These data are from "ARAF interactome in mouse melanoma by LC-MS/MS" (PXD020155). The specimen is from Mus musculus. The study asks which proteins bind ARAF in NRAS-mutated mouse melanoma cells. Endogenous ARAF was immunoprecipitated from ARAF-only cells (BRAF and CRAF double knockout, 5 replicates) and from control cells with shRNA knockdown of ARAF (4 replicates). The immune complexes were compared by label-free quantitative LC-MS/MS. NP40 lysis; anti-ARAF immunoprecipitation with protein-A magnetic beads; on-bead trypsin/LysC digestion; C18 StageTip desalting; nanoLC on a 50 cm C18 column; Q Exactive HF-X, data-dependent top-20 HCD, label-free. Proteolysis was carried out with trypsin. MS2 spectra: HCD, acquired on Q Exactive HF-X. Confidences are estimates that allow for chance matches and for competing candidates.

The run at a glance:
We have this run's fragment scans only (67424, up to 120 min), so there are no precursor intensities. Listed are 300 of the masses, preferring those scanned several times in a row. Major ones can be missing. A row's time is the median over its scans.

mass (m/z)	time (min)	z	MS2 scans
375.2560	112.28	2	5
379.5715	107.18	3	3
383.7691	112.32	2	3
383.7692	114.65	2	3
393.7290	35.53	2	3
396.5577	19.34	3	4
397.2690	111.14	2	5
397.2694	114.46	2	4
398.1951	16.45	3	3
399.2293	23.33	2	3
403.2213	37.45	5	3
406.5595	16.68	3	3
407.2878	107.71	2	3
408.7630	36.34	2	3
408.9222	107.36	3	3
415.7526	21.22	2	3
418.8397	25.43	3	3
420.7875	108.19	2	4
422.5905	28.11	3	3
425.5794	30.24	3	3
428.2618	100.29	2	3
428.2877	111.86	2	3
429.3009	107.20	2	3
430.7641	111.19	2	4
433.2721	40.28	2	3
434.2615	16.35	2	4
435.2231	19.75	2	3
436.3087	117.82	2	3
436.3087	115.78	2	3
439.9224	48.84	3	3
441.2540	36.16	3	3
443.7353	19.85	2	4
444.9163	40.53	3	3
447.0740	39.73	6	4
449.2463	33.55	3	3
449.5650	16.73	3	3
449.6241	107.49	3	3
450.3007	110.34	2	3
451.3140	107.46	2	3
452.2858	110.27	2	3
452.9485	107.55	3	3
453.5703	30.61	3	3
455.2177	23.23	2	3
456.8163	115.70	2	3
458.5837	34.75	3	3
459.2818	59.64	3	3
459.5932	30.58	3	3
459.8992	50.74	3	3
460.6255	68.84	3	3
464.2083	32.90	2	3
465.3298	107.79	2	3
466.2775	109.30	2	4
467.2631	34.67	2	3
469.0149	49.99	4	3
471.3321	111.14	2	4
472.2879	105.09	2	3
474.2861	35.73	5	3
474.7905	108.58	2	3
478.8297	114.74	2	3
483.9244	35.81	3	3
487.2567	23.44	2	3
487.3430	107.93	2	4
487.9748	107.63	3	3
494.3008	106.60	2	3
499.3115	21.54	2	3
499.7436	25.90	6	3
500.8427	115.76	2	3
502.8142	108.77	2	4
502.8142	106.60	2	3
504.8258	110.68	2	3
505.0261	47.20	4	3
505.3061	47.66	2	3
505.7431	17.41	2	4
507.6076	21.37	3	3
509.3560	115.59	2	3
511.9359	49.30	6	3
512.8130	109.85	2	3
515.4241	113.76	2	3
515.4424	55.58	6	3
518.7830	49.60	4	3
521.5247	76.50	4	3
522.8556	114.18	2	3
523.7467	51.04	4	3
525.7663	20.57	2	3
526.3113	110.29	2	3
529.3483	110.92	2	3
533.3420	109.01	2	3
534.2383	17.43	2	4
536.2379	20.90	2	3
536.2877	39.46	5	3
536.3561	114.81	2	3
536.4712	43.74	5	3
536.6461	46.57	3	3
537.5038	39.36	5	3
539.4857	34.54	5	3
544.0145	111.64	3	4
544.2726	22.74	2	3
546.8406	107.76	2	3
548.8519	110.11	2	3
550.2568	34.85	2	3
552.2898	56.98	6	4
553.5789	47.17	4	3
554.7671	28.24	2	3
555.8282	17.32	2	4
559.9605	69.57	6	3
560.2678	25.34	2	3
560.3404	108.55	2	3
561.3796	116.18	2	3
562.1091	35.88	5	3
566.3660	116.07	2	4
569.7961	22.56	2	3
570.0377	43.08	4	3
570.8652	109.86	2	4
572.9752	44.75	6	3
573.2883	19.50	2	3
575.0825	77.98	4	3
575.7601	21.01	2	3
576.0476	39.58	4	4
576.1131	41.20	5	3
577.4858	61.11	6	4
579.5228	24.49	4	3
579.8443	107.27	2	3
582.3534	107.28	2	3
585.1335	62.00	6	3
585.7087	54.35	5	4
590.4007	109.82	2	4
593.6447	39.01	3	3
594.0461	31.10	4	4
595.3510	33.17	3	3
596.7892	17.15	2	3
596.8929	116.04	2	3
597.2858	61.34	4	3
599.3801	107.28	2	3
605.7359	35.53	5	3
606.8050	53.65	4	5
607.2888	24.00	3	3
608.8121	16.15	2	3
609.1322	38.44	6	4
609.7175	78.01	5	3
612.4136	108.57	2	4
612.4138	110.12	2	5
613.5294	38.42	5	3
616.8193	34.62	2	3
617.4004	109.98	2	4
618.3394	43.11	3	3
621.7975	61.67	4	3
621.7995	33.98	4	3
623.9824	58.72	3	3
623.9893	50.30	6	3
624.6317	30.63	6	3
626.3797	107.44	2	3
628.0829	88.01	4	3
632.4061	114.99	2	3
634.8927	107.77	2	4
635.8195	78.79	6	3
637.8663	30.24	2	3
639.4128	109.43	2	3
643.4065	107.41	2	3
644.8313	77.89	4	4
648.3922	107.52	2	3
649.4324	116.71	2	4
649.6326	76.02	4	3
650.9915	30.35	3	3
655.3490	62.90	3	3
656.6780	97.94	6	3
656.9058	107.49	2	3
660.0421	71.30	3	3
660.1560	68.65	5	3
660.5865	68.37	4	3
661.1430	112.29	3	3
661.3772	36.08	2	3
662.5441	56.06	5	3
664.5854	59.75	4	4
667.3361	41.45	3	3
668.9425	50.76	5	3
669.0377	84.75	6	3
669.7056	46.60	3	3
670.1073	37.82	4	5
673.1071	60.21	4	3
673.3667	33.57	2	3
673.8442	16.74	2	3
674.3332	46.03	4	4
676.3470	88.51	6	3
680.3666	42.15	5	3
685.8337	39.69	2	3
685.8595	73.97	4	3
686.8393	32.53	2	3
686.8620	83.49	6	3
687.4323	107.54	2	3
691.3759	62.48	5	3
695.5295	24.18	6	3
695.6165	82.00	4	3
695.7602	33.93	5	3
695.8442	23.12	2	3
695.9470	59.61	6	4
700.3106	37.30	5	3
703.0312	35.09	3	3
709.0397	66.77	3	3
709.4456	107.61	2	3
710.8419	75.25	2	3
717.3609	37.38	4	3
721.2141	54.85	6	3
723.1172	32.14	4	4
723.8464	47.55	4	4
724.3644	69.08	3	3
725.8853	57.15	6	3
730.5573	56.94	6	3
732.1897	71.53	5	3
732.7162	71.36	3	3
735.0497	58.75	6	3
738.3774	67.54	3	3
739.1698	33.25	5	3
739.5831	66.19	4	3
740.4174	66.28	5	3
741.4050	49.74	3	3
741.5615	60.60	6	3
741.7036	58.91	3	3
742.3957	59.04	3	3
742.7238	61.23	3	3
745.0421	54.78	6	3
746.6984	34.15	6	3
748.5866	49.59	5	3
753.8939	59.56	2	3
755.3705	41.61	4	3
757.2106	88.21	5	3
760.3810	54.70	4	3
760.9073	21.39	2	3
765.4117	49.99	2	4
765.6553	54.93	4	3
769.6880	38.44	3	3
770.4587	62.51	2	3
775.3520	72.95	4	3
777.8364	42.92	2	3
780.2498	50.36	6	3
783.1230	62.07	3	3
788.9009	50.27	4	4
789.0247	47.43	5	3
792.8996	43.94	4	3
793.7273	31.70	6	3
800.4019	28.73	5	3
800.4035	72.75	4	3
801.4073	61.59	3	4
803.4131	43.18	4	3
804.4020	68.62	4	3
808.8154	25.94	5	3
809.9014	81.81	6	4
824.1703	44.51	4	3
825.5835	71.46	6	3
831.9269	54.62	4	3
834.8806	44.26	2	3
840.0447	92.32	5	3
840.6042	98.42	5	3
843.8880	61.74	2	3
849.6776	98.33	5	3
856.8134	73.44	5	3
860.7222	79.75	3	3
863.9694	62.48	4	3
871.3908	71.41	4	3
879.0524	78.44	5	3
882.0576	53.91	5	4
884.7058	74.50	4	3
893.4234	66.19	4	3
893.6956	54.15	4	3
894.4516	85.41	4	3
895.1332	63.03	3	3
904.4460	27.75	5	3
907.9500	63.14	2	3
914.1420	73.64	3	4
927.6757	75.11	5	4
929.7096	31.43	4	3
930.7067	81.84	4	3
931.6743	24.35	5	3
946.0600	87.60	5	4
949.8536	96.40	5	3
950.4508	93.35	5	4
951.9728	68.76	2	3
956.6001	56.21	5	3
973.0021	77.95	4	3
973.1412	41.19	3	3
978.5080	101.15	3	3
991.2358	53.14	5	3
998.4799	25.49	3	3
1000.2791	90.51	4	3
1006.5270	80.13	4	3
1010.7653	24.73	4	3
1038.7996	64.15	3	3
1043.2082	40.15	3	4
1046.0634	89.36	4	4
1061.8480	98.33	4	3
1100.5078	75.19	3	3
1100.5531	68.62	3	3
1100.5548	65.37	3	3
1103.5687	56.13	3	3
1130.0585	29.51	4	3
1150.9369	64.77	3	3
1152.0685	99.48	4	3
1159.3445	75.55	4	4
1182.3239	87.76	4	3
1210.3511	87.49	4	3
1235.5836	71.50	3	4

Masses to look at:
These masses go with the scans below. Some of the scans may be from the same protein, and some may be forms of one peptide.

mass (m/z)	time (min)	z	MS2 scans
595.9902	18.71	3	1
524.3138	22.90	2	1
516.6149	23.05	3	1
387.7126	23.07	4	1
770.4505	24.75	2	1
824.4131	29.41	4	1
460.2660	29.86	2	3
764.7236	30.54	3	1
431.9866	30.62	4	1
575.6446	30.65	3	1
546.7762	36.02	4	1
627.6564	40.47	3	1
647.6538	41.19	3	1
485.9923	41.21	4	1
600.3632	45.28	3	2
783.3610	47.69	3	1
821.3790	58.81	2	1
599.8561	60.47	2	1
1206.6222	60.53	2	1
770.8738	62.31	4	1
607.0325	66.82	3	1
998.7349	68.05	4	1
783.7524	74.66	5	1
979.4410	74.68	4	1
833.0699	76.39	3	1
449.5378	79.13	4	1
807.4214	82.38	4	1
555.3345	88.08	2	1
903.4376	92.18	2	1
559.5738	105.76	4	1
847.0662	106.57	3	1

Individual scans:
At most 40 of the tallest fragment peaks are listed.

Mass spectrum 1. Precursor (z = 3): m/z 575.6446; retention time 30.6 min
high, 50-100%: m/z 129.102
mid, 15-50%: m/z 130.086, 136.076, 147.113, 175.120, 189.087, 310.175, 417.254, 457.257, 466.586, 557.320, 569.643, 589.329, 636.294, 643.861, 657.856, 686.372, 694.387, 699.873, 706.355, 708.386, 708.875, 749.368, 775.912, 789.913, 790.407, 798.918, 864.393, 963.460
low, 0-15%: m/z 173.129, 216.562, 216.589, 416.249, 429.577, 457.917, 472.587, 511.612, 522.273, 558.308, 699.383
Best match: RFISIYRGPSHTYK (highly likely, 90%)
What each peak is: y1 = 147.113 | y2 = 310.175 | b10^2+ = 589.329 | b11^2+ = 657.856 | b12^2+ = 708.386 | b13^2+ = 789.913 | y1-H2O = 129.102 | y1-NH3 = 130.086 | y13-H2O^2+ = 775.912 | b12-H2O^2+ = 699.383 | b12-NH3^2+ = 699.873 | prec-H2O^3+ = 569.643 | imm(Y) = 136.076 | b13^2+ iso1 = 790.407

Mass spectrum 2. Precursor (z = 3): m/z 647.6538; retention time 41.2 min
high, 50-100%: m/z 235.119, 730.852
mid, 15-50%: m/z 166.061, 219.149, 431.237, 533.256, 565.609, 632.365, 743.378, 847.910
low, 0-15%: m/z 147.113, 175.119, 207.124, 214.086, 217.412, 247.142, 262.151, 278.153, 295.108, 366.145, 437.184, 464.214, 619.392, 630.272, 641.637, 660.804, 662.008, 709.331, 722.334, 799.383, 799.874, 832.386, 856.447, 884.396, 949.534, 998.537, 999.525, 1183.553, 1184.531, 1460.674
Best match: VFPHPNRMQAGEIGEMK (highly likely, 90%)
What each peak is: y1 = 147.113 | y2 = 278.153 | y4 = 464.214 | y13 = 1460.674 | y13^2+ = 730.852 | y14^2+ = 799.383 | y14^3+ = 533.256 | y15^2+ = 847.910 | y15^3+ = 565.609 | b2 = 247.142 | y13-NH3^2+ = 722.334 | a2 = 219.149

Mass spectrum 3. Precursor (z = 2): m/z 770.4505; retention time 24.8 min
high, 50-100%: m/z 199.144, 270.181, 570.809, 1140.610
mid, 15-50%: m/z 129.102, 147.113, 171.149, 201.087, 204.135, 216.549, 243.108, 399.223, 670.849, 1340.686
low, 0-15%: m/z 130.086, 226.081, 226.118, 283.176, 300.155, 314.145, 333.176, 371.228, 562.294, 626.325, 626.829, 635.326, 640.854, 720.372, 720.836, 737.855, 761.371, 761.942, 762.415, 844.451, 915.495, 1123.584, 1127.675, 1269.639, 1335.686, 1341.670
Best match: NQAVKERAQGVVLK (highly likely, 90%)
What each peak is: y1 = 147.113 | y10 = 1127.675 | b2 = 243.108 | b3 = 314.145 | b12^2+ = 640.854 | y1-H2O = 129.102 | y1-NH3 = 130.086 | b2-NH3 = 226.081 | prec-NH3^2+ = 761.942
Probably co-isolated: VVAEPQAQRVQEGK (2+, m/z 769.92): b2 = 199.144 | y2 = 204.135 | b3 = 270.181 | y3 = 333.176 | b4 = 399.223 | y8 = 915.495 | y10 = 1140.610 | y12 = 1340.686

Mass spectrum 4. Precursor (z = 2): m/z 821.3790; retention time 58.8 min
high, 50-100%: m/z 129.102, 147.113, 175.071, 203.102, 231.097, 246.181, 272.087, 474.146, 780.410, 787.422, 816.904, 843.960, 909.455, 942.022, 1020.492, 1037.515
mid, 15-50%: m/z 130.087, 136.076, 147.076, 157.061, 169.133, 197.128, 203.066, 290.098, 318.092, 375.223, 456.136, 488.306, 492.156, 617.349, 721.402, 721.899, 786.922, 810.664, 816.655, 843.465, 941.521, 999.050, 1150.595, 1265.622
Best match: SSDSDLQEYELEVK (almost certain, 99%)
What each peak is: y1 = 147.113 | y2 = 246.181 | y3 = 375.223 | y4 = 488.306 | y5 = 617.349 | y6 = 780.410 | y7 = 909.455 | y8 = 1037.515 | y9 = 1150.595 | y10 = 1265.622 | b2 = 175.071 | b3 = 290.098 | b5 = 492.156 | y1-H2O = 129.102 | y1-NH3 = 130.087 | y8-NH3 = 1020.492 | b2-H2O = 157.061 | b3-H2O = 272.087 | b5-H2O = 474.146 | a2 = 147.076 | internal SD = 203.066 | internal DSD = 318.092 | imm(Y) = 136.076

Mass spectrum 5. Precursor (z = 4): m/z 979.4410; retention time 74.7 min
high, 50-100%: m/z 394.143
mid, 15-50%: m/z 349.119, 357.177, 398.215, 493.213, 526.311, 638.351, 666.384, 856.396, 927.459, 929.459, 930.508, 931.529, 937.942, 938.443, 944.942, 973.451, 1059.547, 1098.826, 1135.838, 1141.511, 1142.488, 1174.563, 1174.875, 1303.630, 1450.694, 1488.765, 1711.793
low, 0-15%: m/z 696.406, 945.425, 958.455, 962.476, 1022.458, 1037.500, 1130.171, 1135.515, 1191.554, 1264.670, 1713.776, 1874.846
Best match: DFMVQGGDFSEGNGRGGESIYGGFFEDESFAVKHNK (highly likely, 90%)
What each peak is: y3 = 398.215 | y4 = 526.311 | y6 = 696.406 | y8 = 930.508 | y9 = 1059.547 | y10 = 1174.563 | y11 = 1303.630 | y12 = 1450.694 | y15 = 1711.793 | y15^2+ = 856.396 | y16 = 1874.846 | y16^2+ = 937.942 | y27^3+ = 973.451 | y28^3+ = 1022.458 | y31^3+ = 1098.826 | y32^3+ = 1141.511 | b3 = 394.143 | b4 = 493.213 | y16^2+ iso1 = 938.443

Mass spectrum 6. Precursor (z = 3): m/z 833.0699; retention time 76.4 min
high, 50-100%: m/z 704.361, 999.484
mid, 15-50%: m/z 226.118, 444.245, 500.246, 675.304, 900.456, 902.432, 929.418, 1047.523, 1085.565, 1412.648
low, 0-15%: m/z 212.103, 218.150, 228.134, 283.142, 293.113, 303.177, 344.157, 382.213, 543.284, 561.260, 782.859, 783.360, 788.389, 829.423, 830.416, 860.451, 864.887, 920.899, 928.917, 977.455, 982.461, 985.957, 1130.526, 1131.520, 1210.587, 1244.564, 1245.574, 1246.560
Best match: RGPFELEAFYSDPQGVPYPEAK (highly likely, 90%)
What each peak is: y2 = 218.150 | y4 = 444.245 | y6 = 704.361 | y8 = 860.451 | y10 = 1085.565 | y10^2+ = 543.284 | b7 = 829.423 | b8 = 900.456 | b9 = 1047.523 | b10 = 1210.587 | b12 = 1412.648 | b20-H2O^2+ = 1131.520 | internal PQG = 283.142

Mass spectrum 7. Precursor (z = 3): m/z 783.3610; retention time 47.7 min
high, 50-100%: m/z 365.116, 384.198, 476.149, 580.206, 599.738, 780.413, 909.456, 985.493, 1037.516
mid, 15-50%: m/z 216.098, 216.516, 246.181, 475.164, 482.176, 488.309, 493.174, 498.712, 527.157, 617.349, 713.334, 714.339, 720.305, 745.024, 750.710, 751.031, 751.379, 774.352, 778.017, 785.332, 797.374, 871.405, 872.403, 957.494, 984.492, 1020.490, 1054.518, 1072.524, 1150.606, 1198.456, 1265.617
Relative to scan 4, the neutral mass is about 706.32 Da heavier. Shared peaks include scan 4's y2, y4, y5, y6, y7, y8, y9 and y10. Shifted by that mass: scan 4's b5 to 1198.456 (b11 here).
Best match: ARSS(+79.97)PKSSDSDLQEYELEVK (more likely than not, 75%) or ARS(+79.97)SPKSSDSDLQEYELEVK (less likely, 20%)
What each peak is (first sequence): y2 = 246.181 | y4 = 488.309 | y5 = 617.349 | y6 = 780.413 | y7 = 909.456 | y8 = 1037.516 | y9 = 1150.606 | y10 = 1265.617 | b4 = 482.176 | b9^2+ = 498.712 | b11 = 1198.456 | b11^2+ = 599.738 | b13^2+ = 720.305 | y8-NH3 = 1020.490 | b4-H3PO4 = 384.198 | prec-H3PO4^3+ = 750.710

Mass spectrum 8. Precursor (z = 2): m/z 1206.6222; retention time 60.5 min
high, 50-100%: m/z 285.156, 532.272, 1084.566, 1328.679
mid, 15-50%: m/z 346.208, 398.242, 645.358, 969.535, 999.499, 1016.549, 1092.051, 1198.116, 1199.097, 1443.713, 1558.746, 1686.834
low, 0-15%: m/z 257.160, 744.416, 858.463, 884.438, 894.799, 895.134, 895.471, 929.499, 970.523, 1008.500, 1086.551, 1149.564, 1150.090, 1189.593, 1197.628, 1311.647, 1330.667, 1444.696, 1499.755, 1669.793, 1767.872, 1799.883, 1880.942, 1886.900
Best match: NGLIQSLKDDPSQSANVLGEAQK (more likely than not, 75%)
What each peak is: y3 = 346.208 | y5 = 532.272 | y6 = 645.358 | y7 = 744.416 | y8 = 858.463 | y9 = 929.499 | y10 = 1016.549 | y13 = 1328.679 | y14 = 1443.713 | y15 = 1558.746 | y16 = 1686.834 | y17 = 1799.883 | b3 = 285.156 | b4 = 398.242 | b9 = 969.535 | b10 = 1084.566 | b17 = 1767.872 | b17^2+ = 884.438 | b18 = 1880.942 | y10-NH3 = 999.499 | y13-NH3 = 1311.647 | y16-NH3 = 1669.793 | a3 = 257.160 | prec-H2O^2+ = 1197.628 | prec-NH3^2+ = 1198.116

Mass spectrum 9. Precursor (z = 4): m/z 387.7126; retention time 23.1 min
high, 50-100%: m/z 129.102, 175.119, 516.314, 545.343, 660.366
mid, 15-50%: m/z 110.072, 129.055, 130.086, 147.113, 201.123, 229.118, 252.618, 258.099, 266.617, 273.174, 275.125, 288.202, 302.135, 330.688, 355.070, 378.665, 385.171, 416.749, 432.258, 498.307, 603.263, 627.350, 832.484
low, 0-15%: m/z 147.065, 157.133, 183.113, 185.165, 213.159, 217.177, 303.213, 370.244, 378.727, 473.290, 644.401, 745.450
Best match: HHQEALSTKEVIR (almost certain, 99%)
What each peak is: y1 = 175.119 | y2 = 288.202 | y4 = 516.314 | y6 = 745.450 | y7 = 832.484 | y7^2+ = 416.749 | y8^2+ = 473.290 | b2 = 275.125 | b4^2+ = 266.617 | b5 = 603.263 | b5^2+ = 302.135 | y3-NH3 = 370.244 | y4-H2O = 498.307 | b3-H2O = 385.171 | internal LS-H2O = 183.113 | internal VI-CO = 185.165 | internal LS = 201.123 | internal VI = 213.159 | internal EV = 229.118 | imm(H) = 110.072

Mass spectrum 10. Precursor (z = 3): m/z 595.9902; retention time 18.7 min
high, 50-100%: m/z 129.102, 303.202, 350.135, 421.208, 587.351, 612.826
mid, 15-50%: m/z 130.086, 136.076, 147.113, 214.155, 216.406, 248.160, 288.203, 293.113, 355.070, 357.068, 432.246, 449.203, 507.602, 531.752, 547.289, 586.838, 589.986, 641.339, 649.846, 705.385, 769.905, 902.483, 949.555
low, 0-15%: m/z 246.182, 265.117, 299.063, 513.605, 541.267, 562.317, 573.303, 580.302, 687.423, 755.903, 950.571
Best match: RSRPLNAVSQDGKETK (highly likely, 90%)
What each peak is: y1 = 147.113 | y2 = 248.160 | y5 = 562.317 | b11^2+ = 612.826 | b12^2+ = 641.339 | b13^2+ = 705.385 | b14^2+ = 769.905 | y1-H2O = 129.102 | y1-NH3 = 130.086 | prec-H2O^3+ = 589.986

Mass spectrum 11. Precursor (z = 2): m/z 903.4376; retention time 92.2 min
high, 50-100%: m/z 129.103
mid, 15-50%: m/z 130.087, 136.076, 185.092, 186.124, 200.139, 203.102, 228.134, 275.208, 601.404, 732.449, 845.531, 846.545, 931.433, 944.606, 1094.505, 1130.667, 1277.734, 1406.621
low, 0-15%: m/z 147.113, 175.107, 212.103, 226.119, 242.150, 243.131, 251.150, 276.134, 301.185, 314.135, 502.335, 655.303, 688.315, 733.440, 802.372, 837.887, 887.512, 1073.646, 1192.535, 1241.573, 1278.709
Best match: not identified

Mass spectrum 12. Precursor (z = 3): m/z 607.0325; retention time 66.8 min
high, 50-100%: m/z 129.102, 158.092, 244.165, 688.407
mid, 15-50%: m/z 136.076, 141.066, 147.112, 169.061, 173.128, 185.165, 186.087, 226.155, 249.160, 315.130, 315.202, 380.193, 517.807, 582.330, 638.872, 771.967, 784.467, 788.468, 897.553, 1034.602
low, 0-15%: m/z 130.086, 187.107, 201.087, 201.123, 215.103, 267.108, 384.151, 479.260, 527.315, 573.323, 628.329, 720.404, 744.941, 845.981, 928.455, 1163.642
Best match: YLELFLLAKQRVPTK (about even, 50%) or YLELFLLAKQRVTPK (less likely, 10%)
What each peak is (first sequence): y1 = 147.112 | y13^2+ = 771.967 | b11^2+ = 688.407 | y1-H2O = 129.102 | y1-NH3 = 130.086 | a2 = 249.160 | imm(Y) = 136.076

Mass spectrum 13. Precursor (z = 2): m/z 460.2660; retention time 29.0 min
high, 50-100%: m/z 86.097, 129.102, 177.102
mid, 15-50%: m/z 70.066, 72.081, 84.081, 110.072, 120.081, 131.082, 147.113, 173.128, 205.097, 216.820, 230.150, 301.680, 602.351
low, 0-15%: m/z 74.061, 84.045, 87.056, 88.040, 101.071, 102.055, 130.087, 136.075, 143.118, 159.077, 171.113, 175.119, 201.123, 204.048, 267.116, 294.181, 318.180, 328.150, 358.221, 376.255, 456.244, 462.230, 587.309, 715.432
Best match: GFLPETKK (highly likely, 90%)
What each peak is: y1 = 147.113 | y3 = 376.255 | y5 = 602.351 | y5^2+ = 301.680 | y6 = 715.432 | y6^2+ = 358.221 | b2 = 205.097 | b3 = 318.180 | y1-H2O = 129.102 | y1-NH3 = 130.087 | a2 = 177.102 | internal TK = 230.150 | internal PET = 328.150 | internal PETK = 456.244 | imm(P) = 70.066 | imm(T) = 74.061 | imm(E-H2O) = 84.045 | imm(K-NH3) = 84.081 | imm(L/I) = 86.097 | imm(E) = 102.055 | imm(F) = 120.081

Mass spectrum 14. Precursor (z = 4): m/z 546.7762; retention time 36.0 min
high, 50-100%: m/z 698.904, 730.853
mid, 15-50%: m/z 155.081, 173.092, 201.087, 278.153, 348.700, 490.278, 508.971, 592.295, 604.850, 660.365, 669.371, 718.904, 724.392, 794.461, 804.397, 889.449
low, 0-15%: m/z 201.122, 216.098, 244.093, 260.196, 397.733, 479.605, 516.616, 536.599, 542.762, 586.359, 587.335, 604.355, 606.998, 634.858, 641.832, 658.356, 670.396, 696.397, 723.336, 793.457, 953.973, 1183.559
Against scan 2, the neutral mass is about 243.14 Da heavier. Shared peaks include scan 2's y2 and y13^2+. Shifted by that mass: that scan's b2 to 490.278 (b4 here).
Best match: SRVFPHPNRMQAGEIGEMK (highly likely, 90%)
What each peak is: y2 = 278.153 | y13^2+ = 730.853 | b4 = 490.278 | b5 = 587.335 | b6 = 724.392 | b14^2+ = 804.397 | b14^3+ = 536.599 | b16^2+ = 889.449 | b17^2+ = 953.973 | a6 = 696.397

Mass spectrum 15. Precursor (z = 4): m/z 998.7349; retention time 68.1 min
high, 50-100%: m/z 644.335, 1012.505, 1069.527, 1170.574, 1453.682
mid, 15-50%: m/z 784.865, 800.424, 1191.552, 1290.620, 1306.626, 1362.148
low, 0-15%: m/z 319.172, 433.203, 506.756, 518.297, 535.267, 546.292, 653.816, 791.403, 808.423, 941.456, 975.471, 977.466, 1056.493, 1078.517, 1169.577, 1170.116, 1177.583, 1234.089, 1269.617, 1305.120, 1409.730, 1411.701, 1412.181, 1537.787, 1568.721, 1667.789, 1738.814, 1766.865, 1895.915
Best match: YLRSVGDGETVEFDVVEGEKGAEAANVTGPDGVPVEGSR (almost certain, 99%)
What each peak is: y3 = 319.172 | y6 = 644.335 | y8 = 800.424 | y10 = 1012.505 | y10^2+ = 506.756 | y11 = 1069.527 | y11^2+ = 535.267 | y12 = 1170.574 | b7 = 791.403 | b9 = 977.466 | b10 = 1078.517 | b11 = 1177.583 | b12 = 1306.626 | b12^2+ = 653.816 | b13 = 1453.682 | b14 = 1568.721 | b14^2+ = 784.865 | b15 = 1667.789 | b16 = 1766.865 | b17 = 1895.915 | b23^2+ = 1234.089 | b25^2+ = 1305.120 | b26^2+ = 1362.148 | b27^3+ = 941.456

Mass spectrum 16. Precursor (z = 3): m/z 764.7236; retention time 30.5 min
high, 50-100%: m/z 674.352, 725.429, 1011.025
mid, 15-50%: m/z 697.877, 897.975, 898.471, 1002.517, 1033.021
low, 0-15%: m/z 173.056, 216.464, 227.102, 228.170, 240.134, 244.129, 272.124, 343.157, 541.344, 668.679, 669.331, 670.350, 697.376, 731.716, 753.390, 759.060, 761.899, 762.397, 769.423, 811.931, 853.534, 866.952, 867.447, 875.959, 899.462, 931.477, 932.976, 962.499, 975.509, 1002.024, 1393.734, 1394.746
Best match: DGVPEGTQLQAHRNPTYRPR (about even, 60%)
What each peak is: y15^2+ = 897.975 | y16^2+ = 962.499 | y17^2+ = 1011.025 | y17^3+ = 674.352 | b2 = 173.056 | b3 = 272.124 | y17-H2O^2+ = 1002.024 | y17-NH3^2+ = 1002.517 | a3 = 244.129 | y15^2+ iso1 = 898.471
Probably co-isolated: VKDAQQVEPEGQEKPSPAVVR (3+, m/z 764.41): b2 = 228.170 | y5 = 541.344 | b6 = 670.350 | y7 = 725.429 | b7 = 769.423

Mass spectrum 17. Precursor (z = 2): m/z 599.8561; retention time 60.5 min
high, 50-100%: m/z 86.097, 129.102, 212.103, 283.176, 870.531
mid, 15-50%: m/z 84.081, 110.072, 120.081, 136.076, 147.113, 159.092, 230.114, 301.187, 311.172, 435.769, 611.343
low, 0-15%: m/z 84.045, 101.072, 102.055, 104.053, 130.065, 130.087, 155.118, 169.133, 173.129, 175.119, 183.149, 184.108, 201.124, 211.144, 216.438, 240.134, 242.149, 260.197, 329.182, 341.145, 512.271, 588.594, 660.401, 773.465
Best match: AGTVPLATEVLK (almost certain, 99%)
What each peak is: y1 = 147.113 | y2 = 260.197 | y8 = 870.531 | y8^2+ = 435.769 | b3 = 230.114 | b4 = 329.182 | y1-H2O = 129.102 | y1-NH3 = 130.087 | b3-H2O = 212.103 | b4-H2O = 311.172 | a2 = 101.072 | a4 = 301.187 | internal TV-CO = 173.129 | internal PL-CO = 183.149 | internal TV = 201.124 | internal PL = 211.144 | internal PLATE = 512.271 | internal PLATEV = 611.343 | imm(E-H2O) = 84.045 | imm(K-NH3) = 84.081 | imm(L/I) = 86.097 | imm(E) = 102.055

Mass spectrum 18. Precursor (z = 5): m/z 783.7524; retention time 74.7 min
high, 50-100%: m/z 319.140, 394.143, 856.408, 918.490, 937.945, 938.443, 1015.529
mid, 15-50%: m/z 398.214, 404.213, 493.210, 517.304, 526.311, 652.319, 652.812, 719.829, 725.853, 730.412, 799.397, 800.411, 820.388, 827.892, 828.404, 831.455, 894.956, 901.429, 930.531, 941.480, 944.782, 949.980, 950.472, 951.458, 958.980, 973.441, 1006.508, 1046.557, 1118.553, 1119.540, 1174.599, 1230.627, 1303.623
The same neutral mass as scan 5, at another charge and at about the same time. The peaks in common include scan 5's b3, b4, y3, y4, y11, y15^2+, y16^2+ and y27^3+.
Best match: DFMVQGGDFSEGNGRGGESIYGGFFEDESFAVKHNK (highly likely, 90%)
What each peak is: y3 = 398.214 | y4 = 526.311 | y8 = 930.531 | y10 = 1174.599 | y11 = 1303.623 | y11^2+ = 652.319 | y12^2+ = 725.853 | y13^2+ = 799.397 | y14^2+ = 827.892 | y15^2+ = 856.408 | y16^2+ = 937.945 | y25^3+ = 901.429 | y27^3+ = 973.441 | b3 = 394.143 | b4 = 493.210 | y16^2+ iso1 = 938.443
Probably co-isolated: NGFIQSLKDDPSQSTNVLGEAK (3+, m/z 783.40): b3 = 319.140 | y4 = 404.213 | y7 = 730.412 | y8 = 831.455 | y9 = 918.490 | b10 = 1118.553 | y12 = 1230.627

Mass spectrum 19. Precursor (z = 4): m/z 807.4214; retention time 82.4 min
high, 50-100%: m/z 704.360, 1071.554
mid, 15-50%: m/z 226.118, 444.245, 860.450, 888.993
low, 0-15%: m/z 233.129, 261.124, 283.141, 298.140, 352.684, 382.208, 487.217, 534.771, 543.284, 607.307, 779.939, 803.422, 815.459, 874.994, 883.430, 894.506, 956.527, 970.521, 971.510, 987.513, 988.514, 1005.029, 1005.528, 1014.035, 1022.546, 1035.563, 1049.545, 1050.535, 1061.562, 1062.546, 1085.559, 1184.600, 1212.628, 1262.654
Relative to scan 6, the neutral mass is about 729.47 Da heavier. The peaks in common include that scan's y4, y6, y8, y10 and y10^2+.
Best match: VLTFLRRGPFELEAFYSDPQGVPYPEAK (highly likely, 90%)
What each peak is: y4 = 444.245 | y5 = 607.307 | y6 = 704.360 | y6^2+ = 352.684 | y7 = 803.422 | y8 = 860.450 | y9 = 988.514 | y10 = 1085.559 | y10^2+ = 543.284 | b13^2+ = 779.939 | b14^2+ = 815.459 | b15^2+ = 888.993 | b16^2+ = 970.521 | b17^2+ = 1014.035 | b18^2+ = 1071.554 | b21^2+ = 1212.628 | y10-NH3^2+ = 534.771 | b17-H2O^2+ = 1005.029 | b17-NH3^2+ = 1005.528 | b18-H2O^2+ = 1062.546 | internal PQ = 226.118 | internal PY-CO = 233.129 | internal PY = 261.124 | internal PQG = 283.141 | internal PEA = 298.140 | internal PQGV = 382.208 | internal PYPE = 487.217

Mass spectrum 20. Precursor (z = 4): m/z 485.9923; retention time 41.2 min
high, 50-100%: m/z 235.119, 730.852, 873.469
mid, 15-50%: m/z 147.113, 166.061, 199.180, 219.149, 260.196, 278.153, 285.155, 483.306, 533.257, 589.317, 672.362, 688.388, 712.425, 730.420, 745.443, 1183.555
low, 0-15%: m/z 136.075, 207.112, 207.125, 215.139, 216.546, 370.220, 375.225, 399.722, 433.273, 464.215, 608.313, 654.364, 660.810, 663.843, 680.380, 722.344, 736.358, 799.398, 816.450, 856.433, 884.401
The same neutral mass as scan 2, in a different charge state and at about the same time. Shared peaks include that scan's y1, y2, y4, y13^2+ and y14^3+.
Best match: VFPHPNRMQAGEIGEMK (highly likely, 90%)
What each peak is: y1 = 147.113 | y2 = 278.153 | y4 = 464.215 | y13^2+ = 730.852 | y14^3+ = 533.257 | y13-NH3^2+ = 722.344 | a2 = 219.149
Probably co-isolated: VGQVDVDIK (2+, m/z 486.77): y2 = 260.196 | b3 = 285.155 | y3 = 375.225 | y5 = 589.317 | y6 = 688.388 | y7 = 816.450 | y8 = 873.469

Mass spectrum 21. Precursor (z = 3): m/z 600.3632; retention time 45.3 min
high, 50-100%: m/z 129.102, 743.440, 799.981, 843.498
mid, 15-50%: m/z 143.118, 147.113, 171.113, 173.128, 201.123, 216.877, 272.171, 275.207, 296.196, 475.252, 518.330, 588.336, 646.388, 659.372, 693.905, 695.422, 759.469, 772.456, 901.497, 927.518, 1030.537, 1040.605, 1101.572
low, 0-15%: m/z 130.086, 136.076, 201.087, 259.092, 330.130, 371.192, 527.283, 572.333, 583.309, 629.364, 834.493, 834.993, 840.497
Best match: LSLVSRSPSLLQSGVKK (almost certain, 99%)
What each peak is: y1 = 147.113 | y2 = 275.207 | y5 = 518.330 | y6 = 646.388 | y7 = 759.469 | y11^2+ = 572.333 | y13^2+ = 693.905 | y15^2+ = 799.981 | y16^2+ = 843.498 | b2 = 201.123 | b7 = 743.440 | b8 = 840.497 | b9 = 927.518 | b10 = 1040.605 | y1-H2O = 129.102 | y1-NH3 = 130.086 | y6-NH3 = 629.364 | y16-H2O^2+ = 834.493 | y16-NH3^2+ = 834.993 | b3-H2O = 296.196 | a2 = 173.128

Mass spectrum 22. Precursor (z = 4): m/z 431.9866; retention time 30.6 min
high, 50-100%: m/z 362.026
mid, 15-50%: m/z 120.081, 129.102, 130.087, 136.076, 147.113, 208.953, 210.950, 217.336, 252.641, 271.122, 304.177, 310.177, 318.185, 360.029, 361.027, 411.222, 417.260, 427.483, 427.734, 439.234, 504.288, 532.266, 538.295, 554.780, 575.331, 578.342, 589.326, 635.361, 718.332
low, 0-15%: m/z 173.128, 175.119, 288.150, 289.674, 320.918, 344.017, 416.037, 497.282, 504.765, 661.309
The same neutral mass as scan 1, at another charge and at about the same time. Recurring here: scan 1's b10^2+, y1 and y2.
Best match: RFISIYRGPSHTYK (almost certain, 99%)
What each peak is: y1 = 147.113 | y2 = 310.177 | y3 = 411.222 | y9^2+ = 554.780 | b2 = 304.177 | b3 = 417.260 | b4 = 504.288 | b8^2+ = 497.282 | b10^2+ = 589.326 | y1-H2O = 129.102 | y1-NH3 = 130.087 | prec-H2O^4+ = 427.483 | prec-NH3^4+ = 427.734 | imm(F) = 120.081 | imm(Y) = 136.076

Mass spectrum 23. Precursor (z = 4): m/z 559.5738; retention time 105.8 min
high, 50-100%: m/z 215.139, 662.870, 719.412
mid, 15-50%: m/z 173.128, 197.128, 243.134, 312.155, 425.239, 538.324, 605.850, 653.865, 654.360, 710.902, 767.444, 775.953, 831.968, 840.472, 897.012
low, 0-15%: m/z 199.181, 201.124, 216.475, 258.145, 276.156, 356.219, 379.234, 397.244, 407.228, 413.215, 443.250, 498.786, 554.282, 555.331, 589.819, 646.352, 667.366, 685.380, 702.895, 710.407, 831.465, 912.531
Best match: ELSILELLNTLLRTVNHEK (almost certain, 99%)
What each peak is: y2 = 276.156 | y3 = 413.215 | y8^2+ = 498.786 | y9^2+ = 555.331 | y10^2+ = 605.850 | y11^2+ = 662.870 | y12^2+ = 719.412 | y13^2+ = 775.953 | y14^2+ = 840.472 | y15^2+ = 897.012 | b2 = 243.134 | b4 = 443.250 | b6 = 685.380 | y2-H2O = 258.145 | y11-H2O^2+ = 653.865 | y11-NH3^2+ = 654.360 | y12-H2O^2+ = 710.407 | y12-NH3^2+ = 710.902 | y13-NH3^2+ = 767.444 | y14-H2O^2+ = 831.465 | y14-NH3^2+ = 831.968 | b3-H2O = 312.155 | b4-H2O = 425.239 | b5-H2O = 538.324 | b6-H2O = 667.366 | a2 = 215.139 | internal LS-CO = 173.128 | internal LS = 201.124 | internal ILE = 356.219

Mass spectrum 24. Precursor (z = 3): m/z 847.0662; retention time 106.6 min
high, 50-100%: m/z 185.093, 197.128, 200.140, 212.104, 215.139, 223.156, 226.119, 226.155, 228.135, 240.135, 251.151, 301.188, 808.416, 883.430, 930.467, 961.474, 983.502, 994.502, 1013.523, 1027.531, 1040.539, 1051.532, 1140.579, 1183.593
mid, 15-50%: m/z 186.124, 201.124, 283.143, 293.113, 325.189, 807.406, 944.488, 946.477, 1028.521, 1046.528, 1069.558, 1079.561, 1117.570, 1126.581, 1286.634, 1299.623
Best match: no peptide assigned

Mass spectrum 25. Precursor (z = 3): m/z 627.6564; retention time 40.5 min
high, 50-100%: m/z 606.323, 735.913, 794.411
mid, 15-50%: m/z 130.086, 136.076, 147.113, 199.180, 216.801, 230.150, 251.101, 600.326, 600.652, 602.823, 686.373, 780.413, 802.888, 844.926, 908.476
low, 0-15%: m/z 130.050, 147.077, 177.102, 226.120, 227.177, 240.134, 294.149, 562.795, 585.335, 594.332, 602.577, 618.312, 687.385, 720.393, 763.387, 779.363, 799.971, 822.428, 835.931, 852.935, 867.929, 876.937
Best match: LLEYLRTRPNDSEM(+15.99)K (highly likely, 90%)
What each peak is: y1 = 147.113 | y2 = 294.149 | b2 = 227.177 | b11^2+ = 686.373 | b13^2+ = 794.411 | b14^2+ = 867.929 | y1-NH3 = 130.086 | y2-CH4SO = 230.150 | a2 = 199.180 | prec-CH4SO^3+ = 606.323 | imm(Y) = 136.076

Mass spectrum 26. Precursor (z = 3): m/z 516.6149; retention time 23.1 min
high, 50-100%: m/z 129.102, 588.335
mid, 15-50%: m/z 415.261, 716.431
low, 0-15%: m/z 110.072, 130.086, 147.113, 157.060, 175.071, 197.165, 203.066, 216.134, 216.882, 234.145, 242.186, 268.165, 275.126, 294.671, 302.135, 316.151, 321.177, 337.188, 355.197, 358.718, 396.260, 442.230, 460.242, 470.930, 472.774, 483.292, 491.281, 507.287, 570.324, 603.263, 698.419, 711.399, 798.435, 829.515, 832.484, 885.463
The same neutral mass as scan 9, in a different charge state and at about the same time. Recurring here: that scan's b2, b5, b5^2+ and y7.
Best match: HHQEALSTKEVIR (highly likely, 90%)
What each peak is: y7 = 832.484 | y12^3+ = 470.930 | b2 = 275.126 | b5 = 603.263 | b5^2+ = 302.135 | imm(H) = 110.072

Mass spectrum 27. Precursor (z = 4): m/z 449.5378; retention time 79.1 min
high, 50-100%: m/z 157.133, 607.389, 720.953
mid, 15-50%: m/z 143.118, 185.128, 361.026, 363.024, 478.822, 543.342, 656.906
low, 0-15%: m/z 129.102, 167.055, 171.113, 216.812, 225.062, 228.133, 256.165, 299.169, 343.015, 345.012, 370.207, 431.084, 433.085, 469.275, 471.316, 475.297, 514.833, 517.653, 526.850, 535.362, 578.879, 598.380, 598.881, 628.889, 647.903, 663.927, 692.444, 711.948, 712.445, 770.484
Best match: ALAVGGLGSIIRVLTARK (almost certain, 99%)
What each peak is: y4 = 475.297 | y8^2+ = 478.822 | y9^2+ = 535.362 | y10^2+ = 578.879 | y11^2+ = 607.389 | y12^2+ = 663.927 | y13^2+ = 692.444 | y14^2+ = 720.953 | y15^2+ = 770.484 | b2 = 185.128 | b3 = 256.165 | b6 = 469.275 | y1-H2O = 129.102 | y9-NH3^2+ = 526.850 | y11-H2O^2+ = 598.380 | y11-NH3^2+ = 598.881 | y14-H2O^2+ = 711.948 | y14-NH3^2+ = 712.445 | a2 = 157.133 | internal AV-CO = 143.118 | internal AV = 171.113 | internal AVG = 228.133

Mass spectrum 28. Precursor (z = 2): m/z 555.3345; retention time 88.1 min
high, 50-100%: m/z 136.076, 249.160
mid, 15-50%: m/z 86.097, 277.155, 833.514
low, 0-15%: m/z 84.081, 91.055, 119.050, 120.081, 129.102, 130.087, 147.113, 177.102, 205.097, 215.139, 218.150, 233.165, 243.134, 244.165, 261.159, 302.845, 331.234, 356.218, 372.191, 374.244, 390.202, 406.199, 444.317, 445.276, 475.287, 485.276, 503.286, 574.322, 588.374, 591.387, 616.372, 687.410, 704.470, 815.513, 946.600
Best match: YLELFLLAK (almost certain, 99%)
What each peak is: y1 = 147.113 | y2 = 218.150 | y3 = 331.234 | y4 = 444.317 | y5 = 591.387 | y6 = 704.470 | y7 = 833.514 | y8 = 946.600 | b2 = 277.155 | b3 = 406.199 | y1-H2O = 129.102 | y1-NH3 = 130.087 | a2 = 249.160 | internal LE-CO = 215.139 | internal LF-CO = 233.165 | internal LE = 243.134 | internal LF = 261.159 | internal LEL = 356.218 | internal ELF-H2O = 372.191 | internal LFL = 374.244 | internal ELF = 390.202 | internal LELF = 503.286 | imm(K-NH3) = 84.081 | imm(L/I) = 86.097 | imm(F) = 120.081 | imm(Y) = 136.076

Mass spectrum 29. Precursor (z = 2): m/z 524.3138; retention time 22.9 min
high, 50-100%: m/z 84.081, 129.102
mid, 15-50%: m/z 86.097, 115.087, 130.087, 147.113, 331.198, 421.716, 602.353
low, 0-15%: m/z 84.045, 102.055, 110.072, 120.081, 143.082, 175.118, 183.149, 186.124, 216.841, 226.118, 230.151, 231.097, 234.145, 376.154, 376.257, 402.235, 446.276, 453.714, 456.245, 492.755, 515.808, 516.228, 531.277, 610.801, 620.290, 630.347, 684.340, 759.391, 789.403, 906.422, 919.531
Against scan 13, this peptide measures about 128.10 Da heavier. Shared peaks include that scan's y1, y3 and y5. Moved by the same mass: scan 13's b3 to 446.276 (b4 here).
Best match: KGFLPETKK (almost certain, 99%)
What each peak is: y1 = 147.113 | y3 = 376.257 | y5 = 602.353 | y8 = 919.531 | b2 = 186.124 | b4 = 446.276 | y1-H2O = 129.102 | y1-NH3 = 130.087 | prec-NH3^2+ = 515.808 | internal PETK = 456.245 | imm(E-H2O) = 84.045 | imm(K-NH3) = 84.081 | imm(L/I) = 86.097 | imm(E) = 102.055 | imm(F) = 120.081
Probably co-isolated: AAM(+15.99)EVEAPSK (2+, m/z 524.75): b2 = 143.082 | y2 = 234.145 | y3 = 331.198 | y4 = 402.235 | y5 = 531.277 | y6 = 630.347 | y7 = 759.391 | y8 = 906.422

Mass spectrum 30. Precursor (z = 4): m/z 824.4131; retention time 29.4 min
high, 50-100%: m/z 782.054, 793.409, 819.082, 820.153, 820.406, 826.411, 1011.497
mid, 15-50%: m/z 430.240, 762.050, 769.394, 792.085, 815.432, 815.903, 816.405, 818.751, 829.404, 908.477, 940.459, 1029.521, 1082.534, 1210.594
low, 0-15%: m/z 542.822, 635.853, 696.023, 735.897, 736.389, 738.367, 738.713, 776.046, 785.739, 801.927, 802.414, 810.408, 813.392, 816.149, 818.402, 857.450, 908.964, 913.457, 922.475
Best match: GPARPRPAPAIGEAEDKENQQAANGPNQPSAR (highly likely, 90%)
What each peak is: y4 = 430.240 | y7 = 769.394 | y8 = 826.411 | y9 = 940.459 | y10 = 1011.497 | y11 = 1082.534 | y12 = 1210.594 | b11^2+ = 542.822 | b13^2+ = 635.853 | b15^2+ = 735.897 | b16^2+ = 793.409 | b17^2+ = 857.450 | b21^3+ = 738.367 | b22^3+ = 762.050 | b23^3+ = 785.739 | b18-NH3^2+ = 913.457 | prec-NH3^4+ = 820.153 | prec-NH3^4+ iso1 = 820.406

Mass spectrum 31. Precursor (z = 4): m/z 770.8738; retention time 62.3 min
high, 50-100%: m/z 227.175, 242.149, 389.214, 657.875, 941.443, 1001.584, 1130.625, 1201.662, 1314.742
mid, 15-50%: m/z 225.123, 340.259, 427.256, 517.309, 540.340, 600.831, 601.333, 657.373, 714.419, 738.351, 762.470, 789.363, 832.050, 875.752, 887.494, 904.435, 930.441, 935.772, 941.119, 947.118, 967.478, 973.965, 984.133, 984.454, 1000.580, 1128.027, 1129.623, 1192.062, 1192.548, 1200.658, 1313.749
Best match: LQQSLQQGNHSSGSNRLYDLYWQAMR (highly likely, 90%)
What each peak is: y7 = 967.478 | y15^2+ = 930.441 | y16^2+ = 973.965 | y19^2+ = 1128.027 | y20^2+ = 1192.062 | y23^3+ = 904.435 | y24^3+ = 947.118 | b2 = 242.149 | b2-NH3 = 225.123
Probably co-isolated: ILLAELEQLKGQGK (2+, m/z 770.46): b2 = 227.175 | b3 = 340.259 | y4 = 389.214 | y5 = 517.309 | b5 = 540.340 | y8 = 887.494 | y9 = 1000.580 | y10 = 1129.623 | y11 = 1200.658 | y12 = 1313.749

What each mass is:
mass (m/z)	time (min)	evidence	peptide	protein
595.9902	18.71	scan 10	RSRPLNAVSQDGKETK	Ybx3
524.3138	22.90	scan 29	KGFLPETKK	Mybbp1a
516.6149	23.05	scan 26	HHQEALSTKEVIR	Mybbp1a
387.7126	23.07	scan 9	HHQEALSTKEVIR	Mybbp1a
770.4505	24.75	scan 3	NQAVKERAQGVVLK	Arpc5l
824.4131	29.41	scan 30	GPARPRPAPAIGEAEDKENQQAANGPNQPSAR	Ybx3
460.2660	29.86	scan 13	GFLPETKK	Mybbp1a
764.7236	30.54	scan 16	DGVPEGTQLQAHRNPTYRPR (uncertain)	Ybx3, if the peptide is right
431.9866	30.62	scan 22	RFISIYRGPSHTYK	Fndc3b
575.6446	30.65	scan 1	RFISIYRGPSHTYK	Fndc3b
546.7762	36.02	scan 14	SRVFPHPNRMQAGEIGEMK	Ybx3
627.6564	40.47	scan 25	LLEYLRTRPNDSEM(+15.99)K	Mybbp1a
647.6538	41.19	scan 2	VFPHPNRMQAGEIGEMK	Ybx3
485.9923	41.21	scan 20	VFPHPNRMQAGEIGEMK	Ybx3
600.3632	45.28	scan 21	LSLVSRSPSLLQSGVKK	Mybbp1a
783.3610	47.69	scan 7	ARSS(+79.97)PKSSDSDLQEYELEVK (site uncertain)	Fndc3b
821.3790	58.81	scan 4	SSDSDLQEYELEVK	Fndc3b
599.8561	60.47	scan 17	AGTVPLATEVLK	Plekha2
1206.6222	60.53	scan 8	NGLIQSLKDDPSQSANVLGEAQK (uncertain)	-
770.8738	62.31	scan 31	LQQSLQQGNHSSGSNRLYDLYWQAMR	Mybbp1a
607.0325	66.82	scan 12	YLELFLLAKQRVPTK (uncertain)	Mybbp1a, if the peptide is right
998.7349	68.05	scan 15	YLRSVGDGETVEFDVVEGEKGAEAANVTGPDGVPVEGSR	Ybx3
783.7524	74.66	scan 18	DFMVQGGDFSEGNGRGGESIYGGFFEDESFAVKHNK	Ppig
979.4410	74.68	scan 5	DFMVQGGDFSEGNGRGGESIYGGFFEDESFAVKHNK	Ppig
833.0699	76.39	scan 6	RGPFELEAFYSDPQGVPYPEAK	Hsph1
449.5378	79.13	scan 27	ALAVGGLGSIIRVLTARK	Arpc5l
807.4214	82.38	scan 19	VLTFLRRGPFELEAFYSDPQGVPYPEAK	Hsph1
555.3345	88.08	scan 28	YLELFLLAK	Mybbp1a
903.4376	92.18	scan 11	unassigned	-
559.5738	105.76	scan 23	ELSILELLNTLLRTVNHEK	Mybbp1a
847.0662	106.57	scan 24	unassigned	-

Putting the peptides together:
- Scans 1, 4, 7 and 22: 3 peptides of Fibronectin type III domain-containing protein 3B (Fndc3b, Q6NWW9). These scans cover residues 254-273 and 1006-1019 of its 1207 residues.
- Scans 2, 10, 14, 15, 20 and 30: 5 peptides of Y-box-binding protein 3 (Ybx3, Q9JKB3). These scans cover residues 123-161, 242-260, 284-315 and 327-342 of its 361 residues. Scan 16 may belong here too.
- Scans 3 and 27: 2 peptides of Actin-related protein 2/3 complex subunit 5-like protein (Arpc5l, Q9D898). These scans cover residues 70-83 and 134-151 of its 153 residues.
- Scans 6 and 19: 2 peptides of Heat shock protein 105 kDa (Hsph1, Q61699). These scans cover residues 431-458 of its 858 residues.
- Scans 9, 13, 21, 23, 25, 26, 28, 29 and 31: 8 peptides of Myb-binding protein 1A (Mybbp1a, Q7TPV4). These scans cover residues 55-69, 212-220, 1079-1097, 1116-1141, 1173-1181, 1289-1301 and 1317-1333 of its 1344 residues. Scan 12 may belong here too.